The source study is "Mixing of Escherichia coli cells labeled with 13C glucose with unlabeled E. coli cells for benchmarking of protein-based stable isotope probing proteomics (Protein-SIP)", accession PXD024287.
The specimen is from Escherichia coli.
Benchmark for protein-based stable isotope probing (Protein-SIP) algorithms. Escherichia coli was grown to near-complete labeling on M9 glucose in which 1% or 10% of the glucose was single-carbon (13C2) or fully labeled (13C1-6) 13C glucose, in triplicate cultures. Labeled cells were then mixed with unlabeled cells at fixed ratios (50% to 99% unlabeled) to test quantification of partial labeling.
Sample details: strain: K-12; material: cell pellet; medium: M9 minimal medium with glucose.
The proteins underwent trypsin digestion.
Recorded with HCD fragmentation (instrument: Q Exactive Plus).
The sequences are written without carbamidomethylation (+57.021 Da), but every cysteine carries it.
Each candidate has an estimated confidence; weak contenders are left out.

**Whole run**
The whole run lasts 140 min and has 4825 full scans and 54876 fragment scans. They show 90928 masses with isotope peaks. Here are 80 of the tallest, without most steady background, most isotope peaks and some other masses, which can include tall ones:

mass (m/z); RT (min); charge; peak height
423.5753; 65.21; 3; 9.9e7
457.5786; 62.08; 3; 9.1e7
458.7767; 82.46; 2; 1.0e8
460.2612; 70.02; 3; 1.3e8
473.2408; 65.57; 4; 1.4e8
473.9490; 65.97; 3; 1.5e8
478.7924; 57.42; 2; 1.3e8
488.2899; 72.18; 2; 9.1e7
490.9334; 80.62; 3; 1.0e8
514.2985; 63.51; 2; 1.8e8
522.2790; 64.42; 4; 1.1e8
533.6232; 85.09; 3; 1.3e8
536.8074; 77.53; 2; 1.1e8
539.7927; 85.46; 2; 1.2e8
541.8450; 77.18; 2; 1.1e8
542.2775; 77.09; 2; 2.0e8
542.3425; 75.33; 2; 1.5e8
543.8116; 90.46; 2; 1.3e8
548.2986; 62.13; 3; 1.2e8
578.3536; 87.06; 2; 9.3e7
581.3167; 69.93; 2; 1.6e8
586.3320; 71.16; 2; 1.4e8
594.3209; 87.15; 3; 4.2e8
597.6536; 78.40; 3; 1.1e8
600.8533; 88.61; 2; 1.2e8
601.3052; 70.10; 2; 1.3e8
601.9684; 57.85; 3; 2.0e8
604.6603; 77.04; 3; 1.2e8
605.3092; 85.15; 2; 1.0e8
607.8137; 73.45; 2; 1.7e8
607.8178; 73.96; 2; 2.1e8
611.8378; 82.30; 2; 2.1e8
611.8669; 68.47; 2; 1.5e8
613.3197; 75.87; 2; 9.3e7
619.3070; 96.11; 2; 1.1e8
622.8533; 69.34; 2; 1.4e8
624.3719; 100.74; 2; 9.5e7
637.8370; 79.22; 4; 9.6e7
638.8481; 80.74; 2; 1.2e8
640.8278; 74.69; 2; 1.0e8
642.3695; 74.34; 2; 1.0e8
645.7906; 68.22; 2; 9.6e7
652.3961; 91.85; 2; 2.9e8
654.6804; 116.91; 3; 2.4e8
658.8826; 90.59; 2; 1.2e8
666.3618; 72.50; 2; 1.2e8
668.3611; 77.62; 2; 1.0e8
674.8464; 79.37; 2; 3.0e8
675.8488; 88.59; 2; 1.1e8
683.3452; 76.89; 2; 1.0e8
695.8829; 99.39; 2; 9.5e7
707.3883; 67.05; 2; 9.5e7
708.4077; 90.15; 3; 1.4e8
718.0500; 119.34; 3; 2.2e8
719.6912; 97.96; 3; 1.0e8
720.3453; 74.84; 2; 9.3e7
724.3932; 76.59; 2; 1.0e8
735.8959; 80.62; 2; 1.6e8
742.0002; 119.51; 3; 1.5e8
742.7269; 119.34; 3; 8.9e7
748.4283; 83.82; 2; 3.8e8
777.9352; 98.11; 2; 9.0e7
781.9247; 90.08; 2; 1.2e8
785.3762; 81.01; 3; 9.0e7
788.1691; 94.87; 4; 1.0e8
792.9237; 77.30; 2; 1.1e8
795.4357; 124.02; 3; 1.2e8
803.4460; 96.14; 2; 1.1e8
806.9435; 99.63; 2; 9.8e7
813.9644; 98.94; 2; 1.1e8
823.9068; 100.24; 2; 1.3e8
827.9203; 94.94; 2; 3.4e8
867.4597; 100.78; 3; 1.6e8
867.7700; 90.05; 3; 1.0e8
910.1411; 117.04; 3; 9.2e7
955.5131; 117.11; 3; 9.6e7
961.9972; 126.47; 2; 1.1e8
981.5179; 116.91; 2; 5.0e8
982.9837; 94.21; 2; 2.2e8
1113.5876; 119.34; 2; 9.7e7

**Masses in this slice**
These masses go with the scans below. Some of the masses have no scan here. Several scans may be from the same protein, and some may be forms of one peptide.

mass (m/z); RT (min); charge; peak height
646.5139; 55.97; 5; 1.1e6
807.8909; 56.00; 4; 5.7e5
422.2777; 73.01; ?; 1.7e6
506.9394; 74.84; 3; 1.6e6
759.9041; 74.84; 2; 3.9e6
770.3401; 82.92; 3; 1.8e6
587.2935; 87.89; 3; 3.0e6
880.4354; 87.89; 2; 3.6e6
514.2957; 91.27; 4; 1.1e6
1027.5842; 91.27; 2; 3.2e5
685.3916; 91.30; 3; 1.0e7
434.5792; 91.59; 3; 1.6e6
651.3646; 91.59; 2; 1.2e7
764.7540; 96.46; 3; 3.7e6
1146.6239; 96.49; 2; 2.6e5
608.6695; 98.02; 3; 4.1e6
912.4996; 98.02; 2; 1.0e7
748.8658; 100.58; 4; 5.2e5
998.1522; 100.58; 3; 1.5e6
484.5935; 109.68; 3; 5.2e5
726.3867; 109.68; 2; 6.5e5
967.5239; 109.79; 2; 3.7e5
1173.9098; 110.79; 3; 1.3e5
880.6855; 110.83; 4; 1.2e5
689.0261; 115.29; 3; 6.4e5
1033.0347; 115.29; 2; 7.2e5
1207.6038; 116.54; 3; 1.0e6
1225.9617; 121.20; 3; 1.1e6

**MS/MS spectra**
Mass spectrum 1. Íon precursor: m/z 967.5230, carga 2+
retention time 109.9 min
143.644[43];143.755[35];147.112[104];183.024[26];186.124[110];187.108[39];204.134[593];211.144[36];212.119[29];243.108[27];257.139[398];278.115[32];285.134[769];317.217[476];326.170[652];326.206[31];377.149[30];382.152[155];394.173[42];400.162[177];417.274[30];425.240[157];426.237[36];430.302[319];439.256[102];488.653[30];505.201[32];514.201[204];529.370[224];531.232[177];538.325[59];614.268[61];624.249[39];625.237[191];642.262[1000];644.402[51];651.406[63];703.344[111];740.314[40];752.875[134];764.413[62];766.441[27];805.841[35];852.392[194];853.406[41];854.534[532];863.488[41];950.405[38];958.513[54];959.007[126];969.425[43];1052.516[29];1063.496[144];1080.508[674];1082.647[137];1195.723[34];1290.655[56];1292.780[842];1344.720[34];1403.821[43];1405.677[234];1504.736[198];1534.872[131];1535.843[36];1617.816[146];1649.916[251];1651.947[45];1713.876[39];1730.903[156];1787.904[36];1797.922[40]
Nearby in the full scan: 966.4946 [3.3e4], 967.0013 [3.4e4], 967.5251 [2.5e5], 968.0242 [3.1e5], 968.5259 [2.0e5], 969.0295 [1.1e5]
Suggested sequence: HFDNQPIDLPLDVLLGK
Match confidence: almost certain
Protein: Phosphoribosylformylglycinamidine synthase (purL, P15254)
Fragment assignments:
y1: 147.11
y2-H2O: 186.12
y2-NH3: 187.11
y2: 204.13
internal PI: 211.14
internal NQ: 243.11
a2: 257.14
b2: 285.13
y3: 317.22
internal PID: 326.17
b3-H2O: 382.15
b3: 400.16
internal PLDV: 425.24
y4: 430.30
internal PIDL: 439.26
internal FDNQ: 505.20
b4: 514.20
y5: 529.37
internal PLDVL: 538.33
a5: 614.27
b5-H2O: 624.25
b5-NH3: 625.24
b5: 642.26
y6: 644.40
internal PLDVLL: 651.41
b12++: 703.34
b13++: 752.88
b7: 852.39
y8: 854.53
b8-NH3: 950.41
p-H2O++: 958.51
p-NH3++: 959.01
a9: 1052.52
b9-NH3: 1063.50
b9: 1080.51
y10: 1082.65
y11: 1195.72
b11: 1290.66
y12: 1292.78
y13-NH3: 1403.82
b12: 1405.68
b13: 1504.74
y14: 1534.87
b14: 1617.82
y15: 1649.92
b15-NH3: 1713.88
b15: 1730.90
b16: 1787.90

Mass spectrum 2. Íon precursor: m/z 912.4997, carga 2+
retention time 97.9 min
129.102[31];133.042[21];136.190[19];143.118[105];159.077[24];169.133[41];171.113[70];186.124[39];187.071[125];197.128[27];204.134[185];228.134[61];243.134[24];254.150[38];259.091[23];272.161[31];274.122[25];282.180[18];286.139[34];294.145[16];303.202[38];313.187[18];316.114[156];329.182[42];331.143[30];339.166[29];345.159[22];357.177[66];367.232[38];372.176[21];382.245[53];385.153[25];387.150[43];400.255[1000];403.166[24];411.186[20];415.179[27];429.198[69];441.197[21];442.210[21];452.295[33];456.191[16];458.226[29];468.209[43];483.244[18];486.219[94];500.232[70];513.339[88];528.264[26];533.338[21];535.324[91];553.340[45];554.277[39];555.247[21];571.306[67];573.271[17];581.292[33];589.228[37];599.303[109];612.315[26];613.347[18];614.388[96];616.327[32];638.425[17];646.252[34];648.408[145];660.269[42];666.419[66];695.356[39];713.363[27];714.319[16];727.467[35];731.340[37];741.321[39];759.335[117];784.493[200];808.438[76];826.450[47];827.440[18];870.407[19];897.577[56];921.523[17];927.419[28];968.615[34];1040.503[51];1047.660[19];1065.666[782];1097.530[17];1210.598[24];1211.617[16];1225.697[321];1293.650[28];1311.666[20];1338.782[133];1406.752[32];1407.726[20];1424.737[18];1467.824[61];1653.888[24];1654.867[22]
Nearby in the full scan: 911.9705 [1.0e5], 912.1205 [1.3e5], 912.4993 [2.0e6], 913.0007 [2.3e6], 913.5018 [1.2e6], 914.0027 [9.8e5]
Suggested sequence: AVGEELCPALGLTIPVGK
Match confidence: almost certain
Protein: Phosphoribosylformylglycinamidine synthase (purL, P15254)
Fragment assignments:
y1-H2O: 129.10
imm(C(cam)): 133.04
a2: 143.12
internal GE-CO: 159.08
internal PV-CO: 169.13
b2: 171.11
y2-H2O: 186.12
internal GE: 187.07
internal PV: 197.13
y2: 204.13
b3: 228.13
internal EL: 243.13
internal PVG: 254.15
internal EE: 259.09
internal GLT: 272.16
internal LC: 274.12
internal PAL: 282.18
internal VGE: 286.14
y3: 303.20
internal GEE: 316.11
a4: 329.18
b4-H2O: 339.17
b4: 357.18
internal IPVG: 367.23
internal EEL: 372.18
y4-H2O: 382.25
internal ELC-H2O: 385.15
y4: 400.26
internal ELC: 403.17
internal VGEE: 415.18
internal GEEL: 429.20
internal LCPA: 442.21
a5: 458.23
b5-H2O: 468.21
b5: 486.22
y5: 513.34
y11++: 533.34
a6: 571.31
b6-H2O: 581.29
b6: 599.30
y12++: 613.35
y6: 614.39
y7: 727.47
a7: 731.34
b7-H2O: 741.32
b7: 759.34
y8: 784.49
y16++: 827.44
y9: 897.58
b9: 927.42
y10: 968.62
b10: 1040.50
y11-H2O: 1047.66
y11: 1065.67
b11: 1097.53
y12: 1225.70
b13-H2O: 1293.65
b13: 1311.67
y13: 1338.78
b14: 1424.74
y14: 1467.82
y16: 1653.89

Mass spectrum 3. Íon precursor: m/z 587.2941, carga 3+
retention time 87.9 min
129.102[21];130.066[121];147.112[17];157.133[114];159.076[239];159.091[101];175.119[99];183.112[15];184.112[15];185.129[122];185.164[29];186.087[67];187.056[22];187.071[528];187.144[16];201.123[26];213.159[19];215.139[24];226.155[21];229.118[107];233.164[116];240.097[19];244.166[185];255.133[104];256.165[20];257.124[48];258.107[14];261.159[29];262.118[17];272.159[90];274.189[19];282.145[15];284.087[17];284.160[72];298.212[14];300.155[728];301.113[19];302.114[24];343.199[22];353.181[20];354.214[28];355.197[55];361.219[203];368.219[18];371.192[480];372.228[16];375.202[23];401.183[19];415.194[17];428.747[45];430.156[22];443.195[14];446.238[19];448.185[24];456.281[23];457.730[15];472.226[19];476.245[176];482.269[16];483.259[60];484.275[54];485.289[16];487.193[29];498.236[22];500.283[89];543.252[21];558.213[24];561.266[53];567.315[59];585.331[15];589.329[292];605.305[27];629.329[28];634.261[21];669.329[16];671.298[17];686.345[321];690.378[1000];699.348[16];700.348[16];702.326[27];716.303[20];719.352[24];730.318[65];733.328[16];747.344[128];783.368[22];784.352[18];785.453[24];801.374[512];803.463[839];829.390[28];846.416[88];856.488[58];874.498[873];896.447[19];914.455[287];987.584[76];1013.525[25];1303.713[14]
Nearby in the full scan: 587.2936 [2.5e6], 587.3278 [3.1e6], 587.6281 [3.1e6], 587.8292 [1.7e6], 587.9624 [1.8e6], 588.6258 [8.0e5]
Suggested sequence: IFNADWVIDGEQQPK
Match confidence: almost certain
Protein: Phosphoribosylformylglycinamidine synthase (purL, P15254)
Fragment assignments:
y1-H2O: 129.10
y1: 147.11
imm(W): 159.09
y2-H2O: 226.16
a2: 233.16
y2: 244.17
b2: 261.16
internal NAD: 301.11
y3-H2O: 354.21
y3-NH3: 355.20
y3: 372.23
b3: 375.20
internal DWV: 401.18
internal DGEQ: 430.16
b4: 446.24
internal FNAD: 448.19
y8++: 457.73
y4-H2O: 482.27
y4-NH3: 483.26
internal NADW: 487.19
y4: 500.28
b5-H2O: 543.25
b5: 561.27
y5: 629.33
y6: 686.35
a6: 719.35
b6-NH3: 730.32
b6: 747.34
y7-H2O: 783.37
y7-NH3: 784.35
y7: 801.37
b7-NH3: 829.39
b7: 846.42
y8-H2O: 896.45
y8: 914.46
y9: 1013.53
Likely co-fragmented peptide: DALALTLDSVR (2+, m/z 587.33): y1 175.12, b2 187.07, y2 274.19, b3 300.16, y3 361.22, b4 371.19, y4 476.25, b5 484.28, y5 589.33, y6 690.38, y7 803.46, y8 874.50, y9 987.58

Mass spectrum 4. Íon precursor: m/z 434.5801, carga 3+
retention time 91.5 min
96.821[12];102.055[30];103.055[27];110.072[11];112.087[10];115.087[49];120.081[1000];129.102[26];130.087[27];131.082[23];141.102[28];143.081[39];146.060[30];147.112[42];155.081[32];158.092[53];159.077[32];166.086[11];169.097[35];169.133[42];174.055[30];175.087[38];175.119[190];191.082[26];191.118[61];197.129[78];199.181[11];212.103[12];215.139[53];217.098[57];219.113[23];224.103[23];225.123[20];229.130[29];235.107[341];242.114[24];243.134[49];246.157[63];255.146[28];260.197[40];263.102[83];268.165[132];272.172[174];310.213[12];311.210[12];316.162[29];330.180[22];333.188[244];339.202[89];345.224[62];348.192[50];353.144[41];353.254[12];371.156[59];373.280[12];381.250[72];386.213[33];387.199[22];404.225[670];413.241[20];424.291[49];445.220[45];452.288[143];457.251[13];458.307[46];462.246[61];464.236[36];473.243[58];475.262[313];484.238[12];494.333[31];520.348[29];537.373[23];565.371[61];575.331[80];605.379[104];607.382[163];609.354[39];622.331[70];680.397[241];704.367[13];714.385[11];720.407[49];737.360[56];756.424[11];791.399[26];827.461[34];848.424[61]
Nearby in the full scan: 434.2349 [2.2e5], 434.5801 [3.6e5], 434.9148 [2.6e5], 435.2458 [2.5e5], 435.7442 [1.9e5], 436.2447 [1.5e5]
Suggested sequence: APVALLDFAASAR
Match confidence: almost certain
Protein: Phosphoribosylformylglycinamidine synthase (purL, P15254)
Fragment assignments:
imm(R-NH3): 112.09
internal AA-CO: 115.09
imm(F): 120.08
internal AS-CO: 131.08
a2: 141.10
internal AA: 143.08
y1-NH3: 158.09
internal AS: 159.08
b2: 169.10
internal PV-CO: 169.13
y1: 175.12
internal FA-CO: 191.12
internal PV: 197.13
internal FA: 219.11
y2-NH3: 229.13
internal DF-CO: 235.11
y2: 246.16
internal DF: 263.10
b3: 268.17
a4: 311.21
y3-NH3: 316.16
y3: 333.19
b4: 339.20
internal PVAL: 381.25
y4-H2O: 386.21
y4-NH3: 387.20
y4: 404.23
internal ALLD: 413.24
a5: 424.29
b5: 452.29
y5-H2O: 457.25
y5: 475.26
internal PVALL: 494.33
a6: 537.37
b6: 565.37
y6: 622.33
b7: 680.40
y7: 737.36
b8: 827.46

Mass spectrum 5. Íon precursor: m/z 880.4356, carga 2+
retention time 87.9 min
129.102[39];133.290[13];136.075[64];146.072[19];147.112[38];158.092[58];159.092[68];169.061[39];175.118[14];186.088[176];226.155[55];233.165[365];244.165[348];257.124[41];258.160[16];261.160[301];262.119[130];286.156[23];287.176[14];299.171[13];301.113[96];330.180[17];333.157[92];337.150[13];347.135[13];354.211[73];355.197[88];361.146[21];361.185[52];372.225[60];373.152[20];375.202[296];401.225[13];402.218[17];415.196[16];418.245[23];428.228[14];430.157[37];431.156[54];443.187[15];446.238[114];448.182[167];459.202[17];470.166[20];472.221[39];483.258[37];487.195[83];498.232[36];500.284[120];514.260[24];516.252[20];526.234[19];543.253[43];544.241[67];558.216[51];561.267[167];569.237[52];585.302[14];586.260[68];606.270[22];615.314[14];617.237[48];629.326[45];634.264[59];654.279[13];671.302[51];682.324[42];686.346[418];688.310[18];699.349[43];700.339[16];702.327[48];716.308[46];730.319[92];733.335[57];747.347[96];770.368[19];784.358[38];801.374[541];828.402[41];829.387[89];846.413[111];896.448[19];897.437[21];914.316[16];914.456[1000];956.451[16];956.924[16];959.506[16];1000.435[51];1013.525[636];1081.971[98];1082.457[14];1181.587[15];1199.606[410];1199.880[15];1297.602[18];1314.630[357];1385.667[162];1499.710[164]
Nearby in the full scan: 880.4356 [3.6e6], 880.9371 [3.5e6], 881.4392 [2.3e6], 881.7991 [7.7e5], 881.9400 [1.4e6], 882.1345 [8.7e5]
Same neutral mass as scan 3, at another charge and at about the same time. Shared peaks include that scan's y2, y3, y4, y5, y6, y7, y8 and y9.
Suggested sequence: IFNADWVIDGEQQPK
Match confidence: almost certain
Protein: Phosphoribosylformylglycinamidine synthase (purL, P15254)
Fragment assignments:
y1-H2O: 129.10
y1: 147.11
internal NA-CO: 158.09
imm(W): 159.09
internal NA: 186.09
y2-H2O: 226.16
a2: 233.17
y2: 244.17
internal QQ: 257.12
internal WV-CO: 258.16
b2: 261.16
internal FN: 262.12
internal WV: 286.16
internal NAD: 301.11
internal FNA: 333.16
y3-H2O: 354.21
y3-NH3: 355.20
y3: 372.23
internal ADW: 373.15
b3: 375.20
a4: 418.25
b4-H2O: 428.23
internal DGEQ: 430.16
internal GEQQ: 443.19
b4: 446.24
internal FNAD: 448.18
internal ADWV: 472.22
y4-NH3: 483.26
internal NADW: 487.20
y4: 500.28
b5-H2O: 543.25
b5-NH3: 544.24
b5: 561.27
y5: 629.33
y6: 686.35
b6-NH3: 730.32
b6: 747.35
y7: 801.37
b7-H2O: 828.40
b7-NH3: 829.39
b7: 846.41
y8-H2O: 896.45
y8-NH3: 897.44
y8: 914.46
b8: 959.51
y9: 1013.53
y10-H2O: 1181.59
y10: 1199.61
y11-NH3: 1297.60
y11: 1314.63
y12: 1385.67
y13: 1499.71

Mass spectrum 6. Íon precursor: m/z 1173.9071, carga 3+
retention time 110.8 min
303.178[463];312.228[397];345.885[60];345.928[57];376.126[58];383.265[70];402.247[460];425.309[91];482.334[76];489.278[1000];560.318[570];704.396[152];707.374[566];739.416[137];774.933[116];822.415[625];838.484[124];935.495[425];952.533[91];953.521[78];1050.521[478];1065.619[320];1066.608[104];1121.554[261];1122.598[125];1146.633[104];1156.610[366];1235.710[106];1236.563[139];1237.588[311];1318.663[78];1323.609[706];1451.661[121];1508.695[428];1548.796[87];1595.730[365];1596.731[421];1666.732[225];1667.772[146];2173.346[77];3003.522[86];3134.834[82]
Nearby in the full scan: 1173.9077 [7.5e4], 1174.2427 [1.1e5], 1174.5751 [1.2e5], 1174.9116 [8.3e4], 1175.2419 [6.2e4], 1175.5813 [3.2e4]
Suggested sequence: LVVLGGPAMNIGLGGGAASSMASGQSDADLDFASVQR
Match confidence: almost certain
Protein: Phosphoribosylformylglycinamidine synthase (purL, P15254)
Fragment assignments:
y2: 303.18
b3: 312.23
y3: 402.25
b4: 425.31
b5: 482.33
y4: 489.28
y5: 560.32
y6: 707.37
y7: 822.42
b9: 838.48
y8: 935.50
b10: 952.53
y9: 1050.52
b11: 1065.62
y10: 1121.55
b13: 1235.71
y11: 1236.56
y12: 1323.61
y13: 1451.66
y14: 1508.70
y15: 1595.73
y15 13C: 1596.73

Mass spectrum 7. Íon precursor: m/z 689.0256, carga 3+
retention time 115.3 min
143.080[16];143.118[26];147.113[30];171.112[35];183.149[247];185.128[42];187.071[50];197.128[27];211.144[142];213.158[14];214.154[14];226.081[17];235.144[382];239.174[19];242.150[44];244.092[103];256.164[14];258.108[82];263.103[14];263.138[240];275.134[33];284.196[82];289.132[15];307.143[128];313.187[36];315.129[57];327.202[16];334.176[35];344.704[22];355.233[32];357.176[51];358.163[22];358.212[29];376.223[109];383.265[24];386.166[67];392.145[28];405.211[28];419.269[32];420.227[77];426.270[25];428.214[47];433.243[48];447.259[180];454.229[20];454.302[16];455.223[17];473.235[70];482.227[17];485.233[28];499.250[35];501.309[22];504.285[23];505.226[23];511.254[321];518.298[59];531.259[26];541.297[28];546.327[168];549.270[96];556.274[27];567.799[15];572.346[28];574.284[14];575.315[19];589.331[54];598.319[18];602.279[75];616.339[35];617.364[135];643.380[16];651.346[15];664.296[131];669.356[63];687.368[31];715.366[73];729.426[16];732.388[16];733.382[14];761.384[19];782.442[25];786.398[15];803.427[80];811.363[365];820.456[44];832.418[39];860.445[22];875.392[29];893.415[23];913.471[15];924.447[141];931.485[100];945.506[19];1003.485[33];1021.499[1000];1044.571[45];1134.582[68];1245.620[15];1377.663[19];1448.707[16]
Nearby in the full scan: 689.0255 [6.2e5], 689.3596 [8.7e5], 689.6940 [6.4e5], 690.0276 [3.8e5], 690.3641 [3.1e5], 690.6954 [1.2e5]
Suggested sequence: YVLAVAADQLPLFDELCK
Match confidence: almost certain
Protein: Phosphoribosylformylglycinamidine synthase (purL, P15254)
Fragment assignments:
internal AA: 143.08
internal AV-CO: 143.12
y1: 147.11
internal AV: 171.11
internal LP-CO: 183.15
internal LA: 185.13
internal AD: 187.07
internal LP: 211.14
internal VL: 213.16
internal QL-CO: 214.15
a2: 235.14
internal QL: 242.15
internal DQ: 244.09
internal AAD: 258.11
internal FD: 263.10
b2: 263.14
internal VLA: 284.20
y2-H2O: 289.13
y2: 307.14
internal AVAA: 313.19
internal ADQ: 315.13
internal LAVA: 355.23
internal DQL: 357.18
internal DEL: 358.16
b3-H2O: 358.21
b3: 376.22
internal VLAV: 383.27
internal AADQ: 386.17
internal FDE: 392.15
y3: 420.23
internal ADQL: 428.21
b4: 447.26
internal DQLP: 454.23
internal PLFD: 473.24
internal LFDE: 505.23
y8++: 511.25
y4-H2O: 531.26
b5: 546.33
y4: 549.27
y9++: 567.80
internal PLFDE: 602.28
b6: 617.36
y5: 664.30
internal PLFDEL: 715.37
b8: 803.43
y6: 811.36
b9-H2O: 913.47
y7: 924.45
b9: 931.49
y8-H2O: 1003.49
y8: 1021.50
b10: 1044.57
y9: 1134.58
y10-NH3: 1245.62
y11: 1377.66
y12: 1448.71

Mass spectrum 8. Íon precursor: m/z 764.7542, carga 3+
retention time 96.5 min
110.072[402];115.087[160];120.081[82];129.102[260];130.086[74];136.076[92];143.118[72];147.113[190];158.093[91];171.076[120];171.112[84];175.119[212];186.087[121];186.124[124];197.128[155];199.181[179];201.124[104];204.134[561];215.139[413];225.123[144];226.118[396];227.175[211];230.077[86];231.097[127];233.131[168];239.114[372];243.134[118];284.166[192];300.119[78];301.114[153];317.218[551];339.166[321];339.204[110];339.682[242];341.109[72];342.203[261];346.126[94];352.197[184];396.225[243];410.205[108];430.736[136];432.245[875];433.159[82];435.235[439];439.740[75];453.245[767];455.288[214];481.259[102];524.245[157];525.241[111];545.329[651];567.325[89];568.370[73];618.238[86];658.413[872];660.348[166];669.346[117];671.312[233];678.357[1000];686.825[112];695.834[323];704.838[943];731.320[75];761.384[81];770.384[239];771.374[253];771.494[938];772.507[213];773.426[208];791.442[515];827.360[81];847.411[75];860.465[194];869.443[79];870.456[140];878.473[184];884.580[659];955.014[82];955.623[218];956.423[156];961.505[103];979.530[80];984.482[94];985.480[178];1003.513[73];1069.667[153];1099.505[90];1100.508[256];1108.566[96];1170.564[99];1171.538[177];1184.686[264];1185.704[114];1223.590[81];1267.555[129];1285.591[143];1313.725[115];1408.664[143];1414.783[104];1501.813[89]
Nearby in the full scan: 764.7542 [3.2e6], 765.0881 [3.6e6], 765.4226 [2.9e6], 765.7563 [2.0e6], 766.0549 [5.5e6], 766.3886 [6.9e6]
Suggested sequence: HTITPQLSTEDNALLLIDLGK
Match confidence: almost certain
Protein: Phosphoribosylformylglycinamidine synthase (purL, P15254)
Fragment assignments:
imm(H): 110.07
y1-H2O: 129.10
y1-NH3: 130.09
internal LG-CO: 143.12
y1: 147.11
internal NA-CO: 158.09
internal LG: 171.11
internal NA: 186.09
y2-H2O: 186.12
internal TI-H2O: 197.13
internal LL-CO: 199.18
internal LS: 201.12
y2: 204.13
internal TI: 215.14
internal PQ: 226.12
internal LL: 227.18
internal DN: 230.08
internal TE: 231.10
b2: 239.11
internal DNA: 301.11
y3: 317.22
internal PQL: 339.20
b6++: 339.68
internal LID: 342.20
internal TED: 346.13
b3: 352.20
b7++: 396.23
b8-H2O++: 430.74
y4: 432.25
internal STED: 433.16
b4-H2O: 435.24
b8++: 439.74
b4: 453.25
internal LLID: 455.29
b9-H2O++: 481.26
y5: 545.33
y6: 658.41
b6-H2O: 660.35
b6: 678.36
b13-H2O++: 695.83
b13++: 704.84
b14++: 761.38
y7: 771.49
b7-H2O: 773.43
b7: 791.44
b8-H2O: 860.47
b8: 878.47
y8: 884.58
y9: 955.62
b9-H2O: 961.51
y10: 1069.67
b10: 1108.57
y11: 1184.69
b11: 1223.59
y12: 1313.73
b13: 1408.66
y13: 1414.78
y14: 1501.81
Likely co-fragmented peptide: ELNADDVVFSFDR (2+, m/z 763.86): y1 175.12, b2 243.13, y4 524.25, y5 671.31, y6 770.38, y8 984.48, y9 1099.51

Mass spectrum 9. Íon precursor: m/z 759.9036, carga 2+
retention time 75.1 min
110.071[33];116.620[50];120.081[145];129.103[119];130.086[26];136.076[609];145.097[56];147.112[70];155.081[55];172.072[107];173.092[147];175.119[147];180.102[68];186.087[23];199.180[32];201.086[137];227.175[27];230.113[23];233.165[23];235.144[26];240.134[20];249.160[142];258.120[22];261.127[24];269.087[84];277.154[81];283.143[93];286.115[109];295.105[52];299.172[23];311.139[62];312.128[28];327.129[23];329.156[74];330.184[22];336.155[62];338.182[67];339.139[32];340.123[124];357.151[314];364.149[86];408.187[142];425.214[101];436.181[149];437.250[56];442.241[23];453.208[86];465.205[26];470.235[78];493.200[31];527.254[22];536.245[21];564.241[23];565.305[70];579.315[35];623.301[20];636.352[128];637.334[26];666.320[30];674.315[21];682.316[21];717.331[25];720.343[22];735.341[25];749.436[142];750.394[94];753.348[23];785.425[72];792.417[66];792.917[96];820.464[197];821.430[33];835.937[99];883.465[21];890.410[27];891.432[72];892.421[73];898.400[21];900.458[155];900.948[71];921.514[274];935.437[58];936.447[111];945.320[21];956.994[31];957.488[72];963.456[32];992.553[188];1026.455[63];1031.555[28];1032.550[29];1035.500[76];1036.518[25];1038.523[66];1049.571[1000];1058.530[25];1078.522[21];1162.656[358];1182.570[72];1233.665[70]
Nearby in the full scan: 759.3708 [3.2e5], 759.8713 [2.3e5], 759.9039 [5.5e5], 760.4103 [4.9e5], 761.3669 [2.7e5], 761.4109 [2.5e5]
Suggested sequence: GNNALGATALAQVYR
Match confidence: almost certain
Protein: Phosphoribosylformylglycinamidine synthase (purL, P15254)
Fragment assignments:
imm(Y): 136.08
internal AT-CO: 145.10
internal AT-H2O: 155.08
b2: 172.07
internal AT: 173.09
y1: 175.12
internal NA: 186.09
internal GAT: 230.11
a3: 258.12
b3-NH3: 269.09
b3: 286.12
internal NAL: 299.17
a4: 329.16
y2: 338.18
b4-H2O: 339.14
b4-NH3: 340.12
b4: 357.15
y3: 437.25
a5: 442.24
b5-NH3: 453.21
b5: 470.24
b6: 527.25
y4: 565.31
y5: 636.35
b8-NH3: 682.32
y6: 749.44
b9-NH3: 753.35
y7: 820.46
b10: 883.47
y8: 921.51
y9: 992.55
y10-H2O: 1031.56
y10-NH3: 1032.55
y10: 1049.57
y11: 1162.66

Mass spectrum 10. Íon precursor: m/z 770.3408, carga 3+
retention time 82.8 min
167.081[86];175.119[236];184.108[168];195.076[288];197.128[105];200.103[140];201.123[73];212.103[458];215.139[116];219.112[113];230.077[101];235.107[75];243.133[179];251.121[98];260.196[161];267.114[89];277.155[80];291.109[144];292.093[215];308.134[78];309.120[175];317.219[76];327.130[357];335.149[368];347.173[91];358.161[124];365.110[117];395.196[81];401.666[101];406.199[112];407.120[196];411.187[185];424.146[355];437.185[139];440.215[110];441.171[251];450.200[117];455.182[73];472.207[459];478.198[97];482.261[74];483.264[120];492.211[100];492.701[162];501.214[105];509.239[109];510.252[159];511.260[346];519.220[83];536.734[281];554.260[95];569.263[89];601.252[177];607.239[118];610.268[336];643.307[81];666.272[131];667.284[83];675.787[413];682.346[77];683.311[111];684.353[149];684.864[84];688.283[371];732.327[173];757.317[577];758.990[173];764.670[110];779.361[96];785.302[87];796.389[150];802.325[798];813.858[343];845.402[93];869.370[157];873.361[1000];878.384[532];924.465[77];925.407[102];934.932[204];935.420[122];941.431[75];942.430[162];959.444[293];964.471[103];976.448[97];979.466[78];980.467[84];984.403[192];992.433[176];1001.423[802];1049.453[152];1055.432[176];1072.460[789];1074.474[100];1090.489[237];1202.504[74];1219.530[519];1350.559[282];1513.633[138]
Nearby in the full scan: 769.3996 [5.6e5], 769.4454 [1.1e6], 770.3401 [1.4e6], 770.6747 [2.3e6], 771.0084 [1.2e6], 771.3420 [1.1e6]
Suggested sequence: NPNDIELYMFAQANSEHCR
Match confidence: almost certain
Protein: Phosphoribosylformylglycinamidine synthase (purL, P15254)
Fragment assignments:
y1: 175.12
a2: 184.11
b2-NH3: 195.08
internal AQ: 200.10
b2: 212.10
internal IE-CO: 215.14
internal FA: 219.11
internal ND: 230.08
internal IE: 243.13
internal LY: 277.16
b3-H2O: 308.13
b3-NH3: 309.12
internal PND: 327.13
y2: 335.15
internal FAQ: 347.17
internal DIE: 358.16
y6++: 401.67
internal ELY: 406.20
b4-NH3: 424.15
y7++: 437.19
internal PNDI: 440.22
b4: 441.17
y3-NH3: 455.18
y3: 472.21
y8-H2O++: 492.21
y8-NH3++: 492.70
y8++: 501.21
y9++: 536.73
b5: 554.26
y4: 601.25
y10++: 610.27
b6-NH3: 666.27
y11++: 675.79
y5: 688.28
y18+++: 732.33
y12++: 757.32
p-NH3+++: 764.67
b7-NH3: 779.36
y6-NH3: 785.30
b7: 796.39
y6: 802.33
y13++: 813.86
y14-H2O++: 869.37
y7: 873.36
y14++: 878.38
y15++: 934.93
b8-H2O: 941.43
b8-NH3: 942.43
b8: 959.44
y8-NH3: 984.40
y16++: 992.43
y8: 1001.42
y17++: 1049.45
y9-NH3: 1055.43
y9: 1072.46
b9: 1090.49
y10-NH3: 1202.50
y10: 1219.53
y11: 1350.56
y12: 1513.63

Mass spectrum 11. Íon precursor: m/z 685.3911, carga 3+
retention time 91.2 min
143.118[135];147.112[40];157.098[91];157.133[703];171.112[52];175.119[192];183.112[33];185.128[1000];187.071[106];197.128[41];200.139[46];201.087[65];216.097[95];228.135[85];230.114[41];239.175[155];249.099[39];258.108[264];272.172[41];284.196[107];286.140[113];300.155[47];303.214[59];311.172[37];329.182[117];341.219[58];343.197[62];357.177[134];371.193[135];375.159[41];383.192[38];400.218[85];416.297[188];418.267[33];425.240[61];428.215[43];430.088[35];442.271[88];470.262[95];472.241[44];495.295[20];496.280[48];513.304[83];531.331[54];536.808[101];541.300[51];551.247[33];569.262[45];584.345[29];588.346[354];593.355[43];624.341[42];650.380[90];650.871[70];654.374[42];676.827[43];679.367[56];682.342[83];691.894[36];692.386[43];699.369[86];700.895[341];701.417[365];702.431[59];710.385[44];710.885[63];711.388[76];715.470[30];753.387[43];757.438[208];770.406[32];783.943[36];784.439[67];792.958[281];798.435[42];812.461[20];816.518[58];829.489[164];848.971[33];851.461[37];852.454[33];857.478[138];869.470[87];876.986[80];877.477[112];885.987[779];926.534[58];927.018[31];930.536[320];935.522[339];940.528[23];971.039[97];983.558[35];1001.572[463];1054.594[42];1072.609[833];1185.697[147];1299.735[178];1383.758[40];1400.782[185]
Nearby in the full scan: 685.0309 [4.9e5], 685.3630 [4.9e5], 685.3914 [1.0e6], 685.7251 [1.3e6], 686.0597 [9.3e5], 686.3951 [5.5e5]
Suggested sequence: LAVGEALTNIAATQIGDIKR
Match confidence: almost certain
Protein: Phosphoribosylformylglycinamidine synthase (purL, P15254)
Fragment assignments:
internal AV-CO: 143.12
internal VG: 157.10
a2: 157.13
internal AV: 171.11
y1: 175.12
b2: 185.13
internal GE: 187.07
y3-NH3++: 200.14
internal EA: 201.09
internal TN: 216.10
internal NI: 228.14
internal TQ: 230.11
internal GEA: 258.11
b3: 284.20
internal VGE: 286.14
y2: 303.21
internal LTN-H2O: 311.17
internal LTN: 329.18
b4: 341.22
internal TQI: 343.20
internal AVGE: 357.18
internal GEAL: 371.19
internal ALTN: 400.22
y3: 416.30
b5: 470.26
a6: 513.30
y10++: 536.81
b6: 541.30
y11-H2O++: 584.35
y5: 588.35
y11++: 593.36
y13-H2O++: 691.89
y13-NH3++: 692.39
y13++: 700.90
y14++: 757.44
y15-H2O++: 783.94
y15-NH3++: 784.44
y15++: 792.96
y7-NH3: 812.46
y7: 829.49
y16-NH3++: 848.97
b9-H2O: 851.46
b9-NH3: 852.45
y16++: 857.48
b9: 869.47
y17-H2O++: 876.99
y17-NH3++: 877.48
y17++: 885.99
y18-NH3++: 927.02
y8: 930.54
y18++: 935.52
b19++: 940.53
y19++: 971.04
y9-H2O: 983.56
y9: 1001.57
y10-H2O: 1054.59
y10: 1072.61
y11: 1185.70
y12: 1299.74
y13-NH3: 1383.76
y13: 1400.78

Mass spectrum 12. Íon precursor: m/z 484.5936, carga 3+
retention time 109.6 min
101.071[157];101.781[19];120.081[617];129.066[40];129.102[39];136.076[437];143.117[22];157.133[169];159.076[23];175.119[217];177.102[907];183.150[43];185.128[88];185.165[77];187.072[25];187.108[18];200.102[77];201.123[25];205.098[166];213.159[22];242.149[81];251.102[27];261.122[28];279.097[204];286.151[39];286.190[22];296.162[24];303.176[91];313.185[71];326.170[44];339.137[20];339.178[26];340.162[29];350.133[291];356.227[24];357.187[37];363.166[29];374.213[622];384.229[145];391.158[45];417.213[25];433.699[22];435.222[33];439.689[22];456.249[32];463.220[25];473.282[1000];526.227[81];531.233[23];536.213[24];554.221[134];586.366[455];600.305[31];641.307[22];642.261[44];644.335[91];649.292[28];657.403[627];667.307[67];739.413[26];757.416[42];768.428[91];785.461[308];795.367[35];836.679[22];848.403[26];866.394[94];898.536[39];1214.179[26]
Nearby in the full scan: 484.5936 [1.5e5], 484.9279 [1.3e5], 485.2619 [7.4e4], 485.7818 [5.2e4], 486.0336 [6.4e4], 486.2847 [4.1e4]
Suggested sequence: GFYDAIQALVAQR
Match confidence: almost certain
Protein: Phosphoribosylformylglycinamidine synthase (purL, P15254)
Fragment assignments:
imm(Q): 101.07
imm(F): 120.08
imm(Y): 136.08
internal AI-CO: 157.13
internal DA-CO: 159.08
y1: 175.12
a2: 177.10
internal AI: 185.13
internal LV-CO: 185.17
internal DA: 187.07
internal QA: 200.10
b2: 205.10
internal LV: 213.16
internal IQ: 242.15
internal YD-CO: 251.10
internal YD: 279.10
y2-NH3: 286.15
y2: 303.18
internal AIQ: 313.19
a3: 340.16
internal YDA: 350.13
y3-NH3: 357.19
y3: 374.21
internal YDAI: 463.22
y4: 473.28
a5: 526.23
b5-H2O: 536.21
b5: 554.22
y5: 586.37
b6-H2O: 649.29
y6: 657.40
b6: 667.31
y7-NH3: 768.43
y7: 785.46
b7: 795.37
b8: 866.39
y8: 898.54

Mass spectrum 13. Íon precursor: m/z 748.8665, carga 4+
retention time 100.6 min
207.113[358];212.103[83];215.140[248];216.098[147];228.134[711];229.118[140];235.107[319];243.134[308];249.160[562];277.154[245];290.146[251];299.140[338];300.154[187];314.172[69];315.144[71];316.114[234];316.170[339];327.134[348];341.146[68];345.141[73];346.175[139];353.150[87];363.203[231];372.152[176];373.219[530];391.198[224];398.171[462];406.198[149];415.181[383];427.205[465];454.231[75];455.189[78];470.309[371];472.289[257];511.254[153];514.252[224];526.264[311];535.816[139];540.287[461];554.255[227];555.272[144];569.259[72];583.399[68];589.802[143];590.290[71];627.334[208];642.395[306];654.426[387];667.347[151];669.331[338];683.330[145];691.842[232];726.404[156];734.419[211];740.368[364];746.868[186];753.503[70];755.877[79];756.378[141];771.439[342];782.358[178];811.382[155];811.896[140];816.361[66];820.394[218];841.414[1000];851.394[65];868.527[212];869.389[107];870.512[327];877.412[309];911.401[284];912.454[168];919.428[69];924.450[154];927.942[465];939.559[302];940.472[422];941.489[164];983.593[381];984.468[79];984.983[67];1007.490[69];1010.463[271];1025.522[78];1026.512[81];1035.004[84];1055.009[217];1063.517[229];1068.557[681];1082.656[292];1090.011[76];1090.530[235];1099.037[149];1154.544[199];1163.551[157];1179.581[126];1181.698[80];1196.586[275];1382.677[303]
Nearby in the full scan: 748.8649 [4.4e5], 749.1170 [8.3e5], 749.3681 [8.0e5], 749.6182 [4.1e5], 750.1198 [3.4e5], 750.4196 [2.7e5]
Suggested sequence: GVAYYIEAGTLTNEQWQQVTAELHDR
Match confidence: almost certain
Protein: Phosphoribosylformylglycinamidine synthase (purL, P15254)
Fragment assignments:
internal AY-CO: 207.11
internal TL: 215.14
internal TN: 216.10
b3: 228.13
internal AY: 235.11
internal IE: 243.13
internal YI-CO: 249.16
internal YI: 277.15
y2: 290.15
internal YY-CO: 299.14
y8+++: 314.17
internal QW: 315.14
internal YY: 327.13
internal TNE: 345.14
a4: 363.20
internal NEQ: 372.15
b4: 391.20
internal AYY: 398.17
internal YIE: 406.20
y3: 427.21
internal AYYI: 511.25
y9-NH3++: 526.26
y4: 540.29
b5: 554.26
internal YYIE: 569.26
y10-H2O++: 589.80
y10-NH3++: 590.29
b6: 667.35
y5: 669.33
y11-NH3++: 683.33
y11++: 691.84
y6: 740.37
y12-H2O++: 746.87
y12++: 755.88
y12++ 13C: 756.38
y13-H2O++: 811.38
y13-NH3++: 811.90
y13++: 820.39
y7: 841.41
y14++: 877.41
y15-NH3++: 919.43
b9: 924.45
y15++: 927.94
y8: 940.47
y16++: 984.47
b10-H2O: 1007.49
y17++: 1035.00
y18-NH3++: 1055.01
y18++: 1063.52
y9: 1068.56
y19-H2O++: 1090.01
y19-NH3++: 1090.53
y19++: 1099.04
y20-H2O++: 1154.54
y20++: 1163.55
y10-NH3: 1179.58
y10: 1196.59
y11: 1382.68
Likely co-fragmented peptide: MALLEADVALPVVR (2+, m/z 748.93): b3 316.17, y4 470.31, y6 654.43, y7 753.50, y8 868.53, y9 939.56

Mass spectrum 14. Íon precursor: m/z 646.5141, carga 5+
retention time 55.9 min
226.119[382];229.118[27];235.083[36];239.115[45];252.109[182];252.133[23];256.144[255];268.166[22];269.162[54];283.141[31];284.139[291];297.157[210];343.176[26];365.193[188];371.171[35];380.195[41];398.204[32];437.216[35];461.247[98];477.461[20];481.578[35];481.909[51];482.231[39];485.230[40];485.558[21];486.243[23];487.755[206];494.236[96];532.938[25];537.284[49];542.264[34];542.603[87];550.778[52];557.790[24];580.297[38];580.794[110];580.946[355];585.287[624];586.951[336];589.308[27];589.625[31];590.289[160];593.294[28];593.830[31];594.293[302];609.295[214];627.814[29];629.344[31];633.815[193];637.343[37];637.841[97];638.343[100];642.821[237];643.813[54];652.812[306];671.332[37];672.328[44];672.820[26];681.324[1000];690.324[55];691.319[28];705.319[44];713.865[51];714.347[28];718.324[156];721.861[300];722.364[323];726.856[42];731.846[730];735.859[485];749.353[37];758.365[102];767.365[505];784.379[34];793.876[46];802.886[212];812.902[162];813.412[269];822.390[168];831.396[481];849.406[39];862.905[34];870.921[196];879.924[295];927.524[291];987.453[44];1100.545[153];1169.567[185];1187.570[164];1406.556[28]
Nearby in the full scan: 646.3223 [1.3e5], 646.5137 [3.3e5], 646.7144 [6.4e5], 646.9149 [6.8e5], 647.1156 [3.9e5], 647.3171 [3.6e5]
Suggested sequence: VETHNHPTAISPWPGAATGSGGEIRDEGATGR
Match confidence: almost certain
Protein: Phosphoribosylformylglycinamidine synthase (purL, P15254)
Fragment assignments:
internal PGA: 226.12
b2: 229.12
internal TH: 239.12
internal HN: 252.11
internal PW-CO: 256.14
internal PW: 284.14
internal PGAA: 297.16
internal SPW: 371.17
internal PGAAT: 398.20
y5: 461.25
b9-H2O++: 485.23
y9++: 487.76
b9++: 494.24
b15+++: 542.26
b10++: 550.78
y11++: 580.79
b11-H2O++: 585.29
y19+++: 586.95
b17+++: 589.63
y6: 590.29
b11++: 594.29
y12++: 609.30
b12-H2O++: 633.82
b12++: 642.82
y13-H2O++: 643.81
y13++: 652.81
b20+++: 671.33
y14-H2O++: 672.33
y14-NH3++: 672.82
y14++: 681.32
b21+++: 690.32
y7: 705.32
b6: 718.32
b13-H2O++: 726.86
y15++: 731.85
b13++: 735.86
y16-H2O++: 758.37
y16++: 767.37
b14++: 784.38
y17-H2O++: 793.88
y17++: 802.89
b15++: 812.90
y18-H2O++: 822.39
y18++: 831.40
y19-H2O++: 870.92
y19++: 879.92
b9: 987.45
b10: 1100.55
b11-H2O: 1169.57
b11: 1187.57

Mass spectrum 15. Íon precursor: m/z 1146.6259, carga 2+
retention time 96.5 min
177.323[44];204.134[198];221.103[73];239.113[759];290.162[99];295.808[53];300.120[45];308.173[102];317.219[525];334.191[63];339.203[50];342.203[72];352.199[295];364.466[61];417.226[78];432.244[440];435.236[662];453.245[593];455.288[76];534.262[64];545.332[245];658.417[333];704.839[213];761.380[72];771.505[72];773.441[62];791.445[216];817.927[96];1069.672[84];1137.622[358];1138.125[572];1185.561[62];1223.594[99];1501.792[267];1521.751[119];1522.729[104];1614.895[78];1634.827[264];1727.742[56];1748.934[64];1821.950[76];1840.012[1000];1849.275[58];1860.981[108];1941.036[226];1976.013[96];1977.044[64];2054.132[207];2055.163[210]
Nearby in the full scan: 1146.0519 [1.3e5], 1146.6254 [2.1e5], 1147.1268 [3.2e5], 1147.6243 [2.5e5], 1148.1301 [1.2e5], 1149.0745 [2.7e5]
Same neutral mass as scan 8, at another charge and at about the same time. Shared peaks include that scan's y2, y3, y4, y5, y6, y7, y10 and y14.
Suggested sequence: HTITPQLSTEDNALLLIDLGK
Match confidence: almost certain
Protein: Phosphoribosylformylglycinamidine synthase (purL, P15254)
Fragment assignments:
y2: 204.13
b2-H2O: 221.10
b2: 239.11
y3: 317.22
b3-H2O: 334.19
internal PQL: 339.20
internal LID: 342.20
b3: 352.20
y4: 432.24
b4-H2O: 435.24
b4: 453.25
internal LLID: 455.29
y5: 545.33
y6: 658.42
b13++: 704.84
b14++: 761.38
y7: 771.51
b7-H2O: 773.44
b7: 791.45
b15++: 817.93
y10: 1069.67
p-H2O++: 1137.62
p-NH3++: 1138.13
b11: 1223.59
y14: 1501.79
b14: 1521.75
y15: 1614.90
b15: 1634.83
y17: 1840.01
b17: 1860.98
y18: 1941.04
b18: 1976.01
y19: 2054.13

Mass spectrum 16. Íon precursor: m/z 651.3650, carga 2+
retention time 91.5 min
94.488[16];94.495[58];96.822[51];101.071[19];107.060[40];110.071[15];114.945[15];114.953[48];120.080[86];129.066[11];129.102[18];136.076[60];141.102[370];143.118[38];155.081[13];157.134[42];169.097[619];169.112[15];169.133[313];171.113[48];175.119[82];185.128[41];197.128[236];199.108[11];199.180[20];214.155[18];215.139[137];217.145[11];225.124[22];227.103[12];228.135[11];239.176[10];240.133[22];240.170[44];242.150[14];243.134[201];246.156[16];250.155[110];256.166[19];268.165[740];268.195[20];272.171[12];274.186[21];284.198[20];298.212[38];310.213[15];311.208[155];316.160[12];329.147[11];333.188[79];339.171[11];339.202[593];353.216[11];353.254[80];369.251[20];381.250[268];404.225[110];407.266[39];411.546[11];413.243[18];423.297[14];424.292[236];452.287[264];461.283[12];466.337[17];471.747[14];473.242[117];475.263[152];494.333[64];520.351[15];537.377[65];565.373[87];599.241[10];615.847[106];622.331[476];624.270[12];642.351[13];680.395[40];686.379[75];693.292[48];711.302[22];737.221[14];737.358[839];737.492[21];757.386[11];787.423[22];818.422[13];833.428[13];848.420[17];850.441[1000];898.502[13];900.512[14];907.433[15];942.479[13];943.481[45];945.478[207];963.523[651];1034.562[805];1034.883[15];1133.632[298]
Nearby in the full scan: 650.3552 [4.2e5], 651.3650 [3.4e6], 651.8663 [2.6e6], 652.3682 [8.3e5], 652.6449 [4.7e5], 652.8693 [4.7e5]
Same neutral mass as scan 4, in a different charge state and at about the same time. The peaks in common include that scan's b7, y1, y2, y3, y4, y5, y6 and y7.
Suggested sequence: APVALLDFAASAR
Match confidence: almost certain
Protein: Phosphoribosylformylglycinamidine synthase (purL, P15254)
Fragment assignments:
imm(F): 120.08
a2: 141.10
internal VA-CO: 143.12
internal AL-CO: 157.13
b2: 169.10
internal PV-CO: 169.13
internal VA: 171.11
y1: 175.12
internal AL: 185.13
internal PV: 197.13
a3: 240.17
y2: 246.16
b3-H2O: 250.16
b3: 268.17
internal VAL: 284.20
internal ALL: 298.21
a4: 311.21
y3-NH3: 316.16
y3: 333.19
b4: 339.20
internal PVAL: 381.25
y4: 404.23
internal ALLD: 413.24
a5: 424.29
b5: 452.29
y5: 475.26
internal PVALL: 494.33
a6: 537.38
b6: 565.37
y12++: 615.85
y6: 622.33
b7: 680.40
y7: 737.36
y8: 850.44
b9: 898.50
y9: 963.52
y10: 1034.56
y11: 1133.63

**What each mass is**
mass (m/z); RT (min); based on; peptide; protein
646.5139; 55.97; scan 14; VETHNHPTAISPWPGAATGSGGEIRDEGATGR; purL
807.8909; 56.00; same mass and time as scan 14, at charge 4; VETHNHPTAISPWPGAATGSGGEIRDEGATGR; purL
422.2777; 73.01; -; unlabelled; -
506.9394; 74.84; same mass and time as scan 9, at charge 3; GNNALGATALAQVYR; purL
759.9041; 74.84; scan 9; GNNALGATALAQVYR; purL
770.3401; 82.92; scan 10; NPNDIELYMFAQANSEHCR; purL
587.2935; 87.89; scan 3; IFNADWVIDGEQQPK; purL
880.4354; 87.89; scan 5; IFNADWVIDGEQQPK; purL
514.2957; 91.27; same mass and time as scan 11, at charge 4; LAVGEALTNIAATQIGDIKR; purL
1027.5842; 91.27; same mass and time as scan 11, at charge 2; LAVGEALTNIAATQIGDIKR; purL
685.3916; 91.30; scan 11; LAVGEALTNIAATQIGDIKR; purL
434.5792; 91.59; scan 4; APVALLDFAASAR; purL
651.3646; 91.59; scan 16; APVALLDFAASAR; purL
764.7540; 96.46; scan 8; HTITPQLSTEDNALLLIDLGK; purL
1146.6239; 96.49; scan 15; HTITPQLSTEDNALLLIDLGK; purL
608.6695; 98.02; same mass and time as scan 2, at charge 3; AVGEELCPALGLTIPVGK; purL
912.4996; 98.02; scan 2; AVGEELCPALGLTIPVGK; purL
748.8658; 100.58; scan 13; GVAYYIEAGTLTNEQWQQVTAELHDR; purL
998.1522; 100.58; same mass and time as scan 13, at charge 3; GVAYYIEAGTLTNEQWQQVTAELHDR; purL
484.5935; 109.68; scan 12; GFYDAIQALVAQR; purL
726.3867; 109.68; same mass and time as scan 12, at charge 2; GFYDAIQALVAQR; purL
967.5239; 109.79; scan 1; HFDNQPIDLPLDVLLGK; purL
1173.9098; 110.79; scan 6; LVVLGGPAMNIGLGGGAASSMASGQSDADLDFASVQR; purL
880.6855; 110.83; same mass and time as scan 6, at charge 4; LVVLGGPAMNIGLGGGAASSMASGQSDADLDFASVQR; purL
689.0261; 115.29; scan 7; YVLAVAADQLPLFDELCK; purL
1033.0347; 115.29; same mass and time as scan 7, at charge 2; YVLAVAADQLPLFDELCK; purL
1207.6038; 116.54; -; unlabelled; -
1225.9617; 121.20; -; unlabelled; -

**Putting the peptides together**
- Scans 1, 2, 3, 4, 5, 6, 7, 8, 9, 10, 11, 12, 13, 14, 15 and 16: 13 peptides of Phosphoribosylformylglycinamidine synthase (purL, P15254). These scans cover residues 109-134, 200-218, 221-235, 293-324, 436-472, 551-568, 592-608, 701-733, 759-776, 813-848 and 865-877 of its 1295 residues.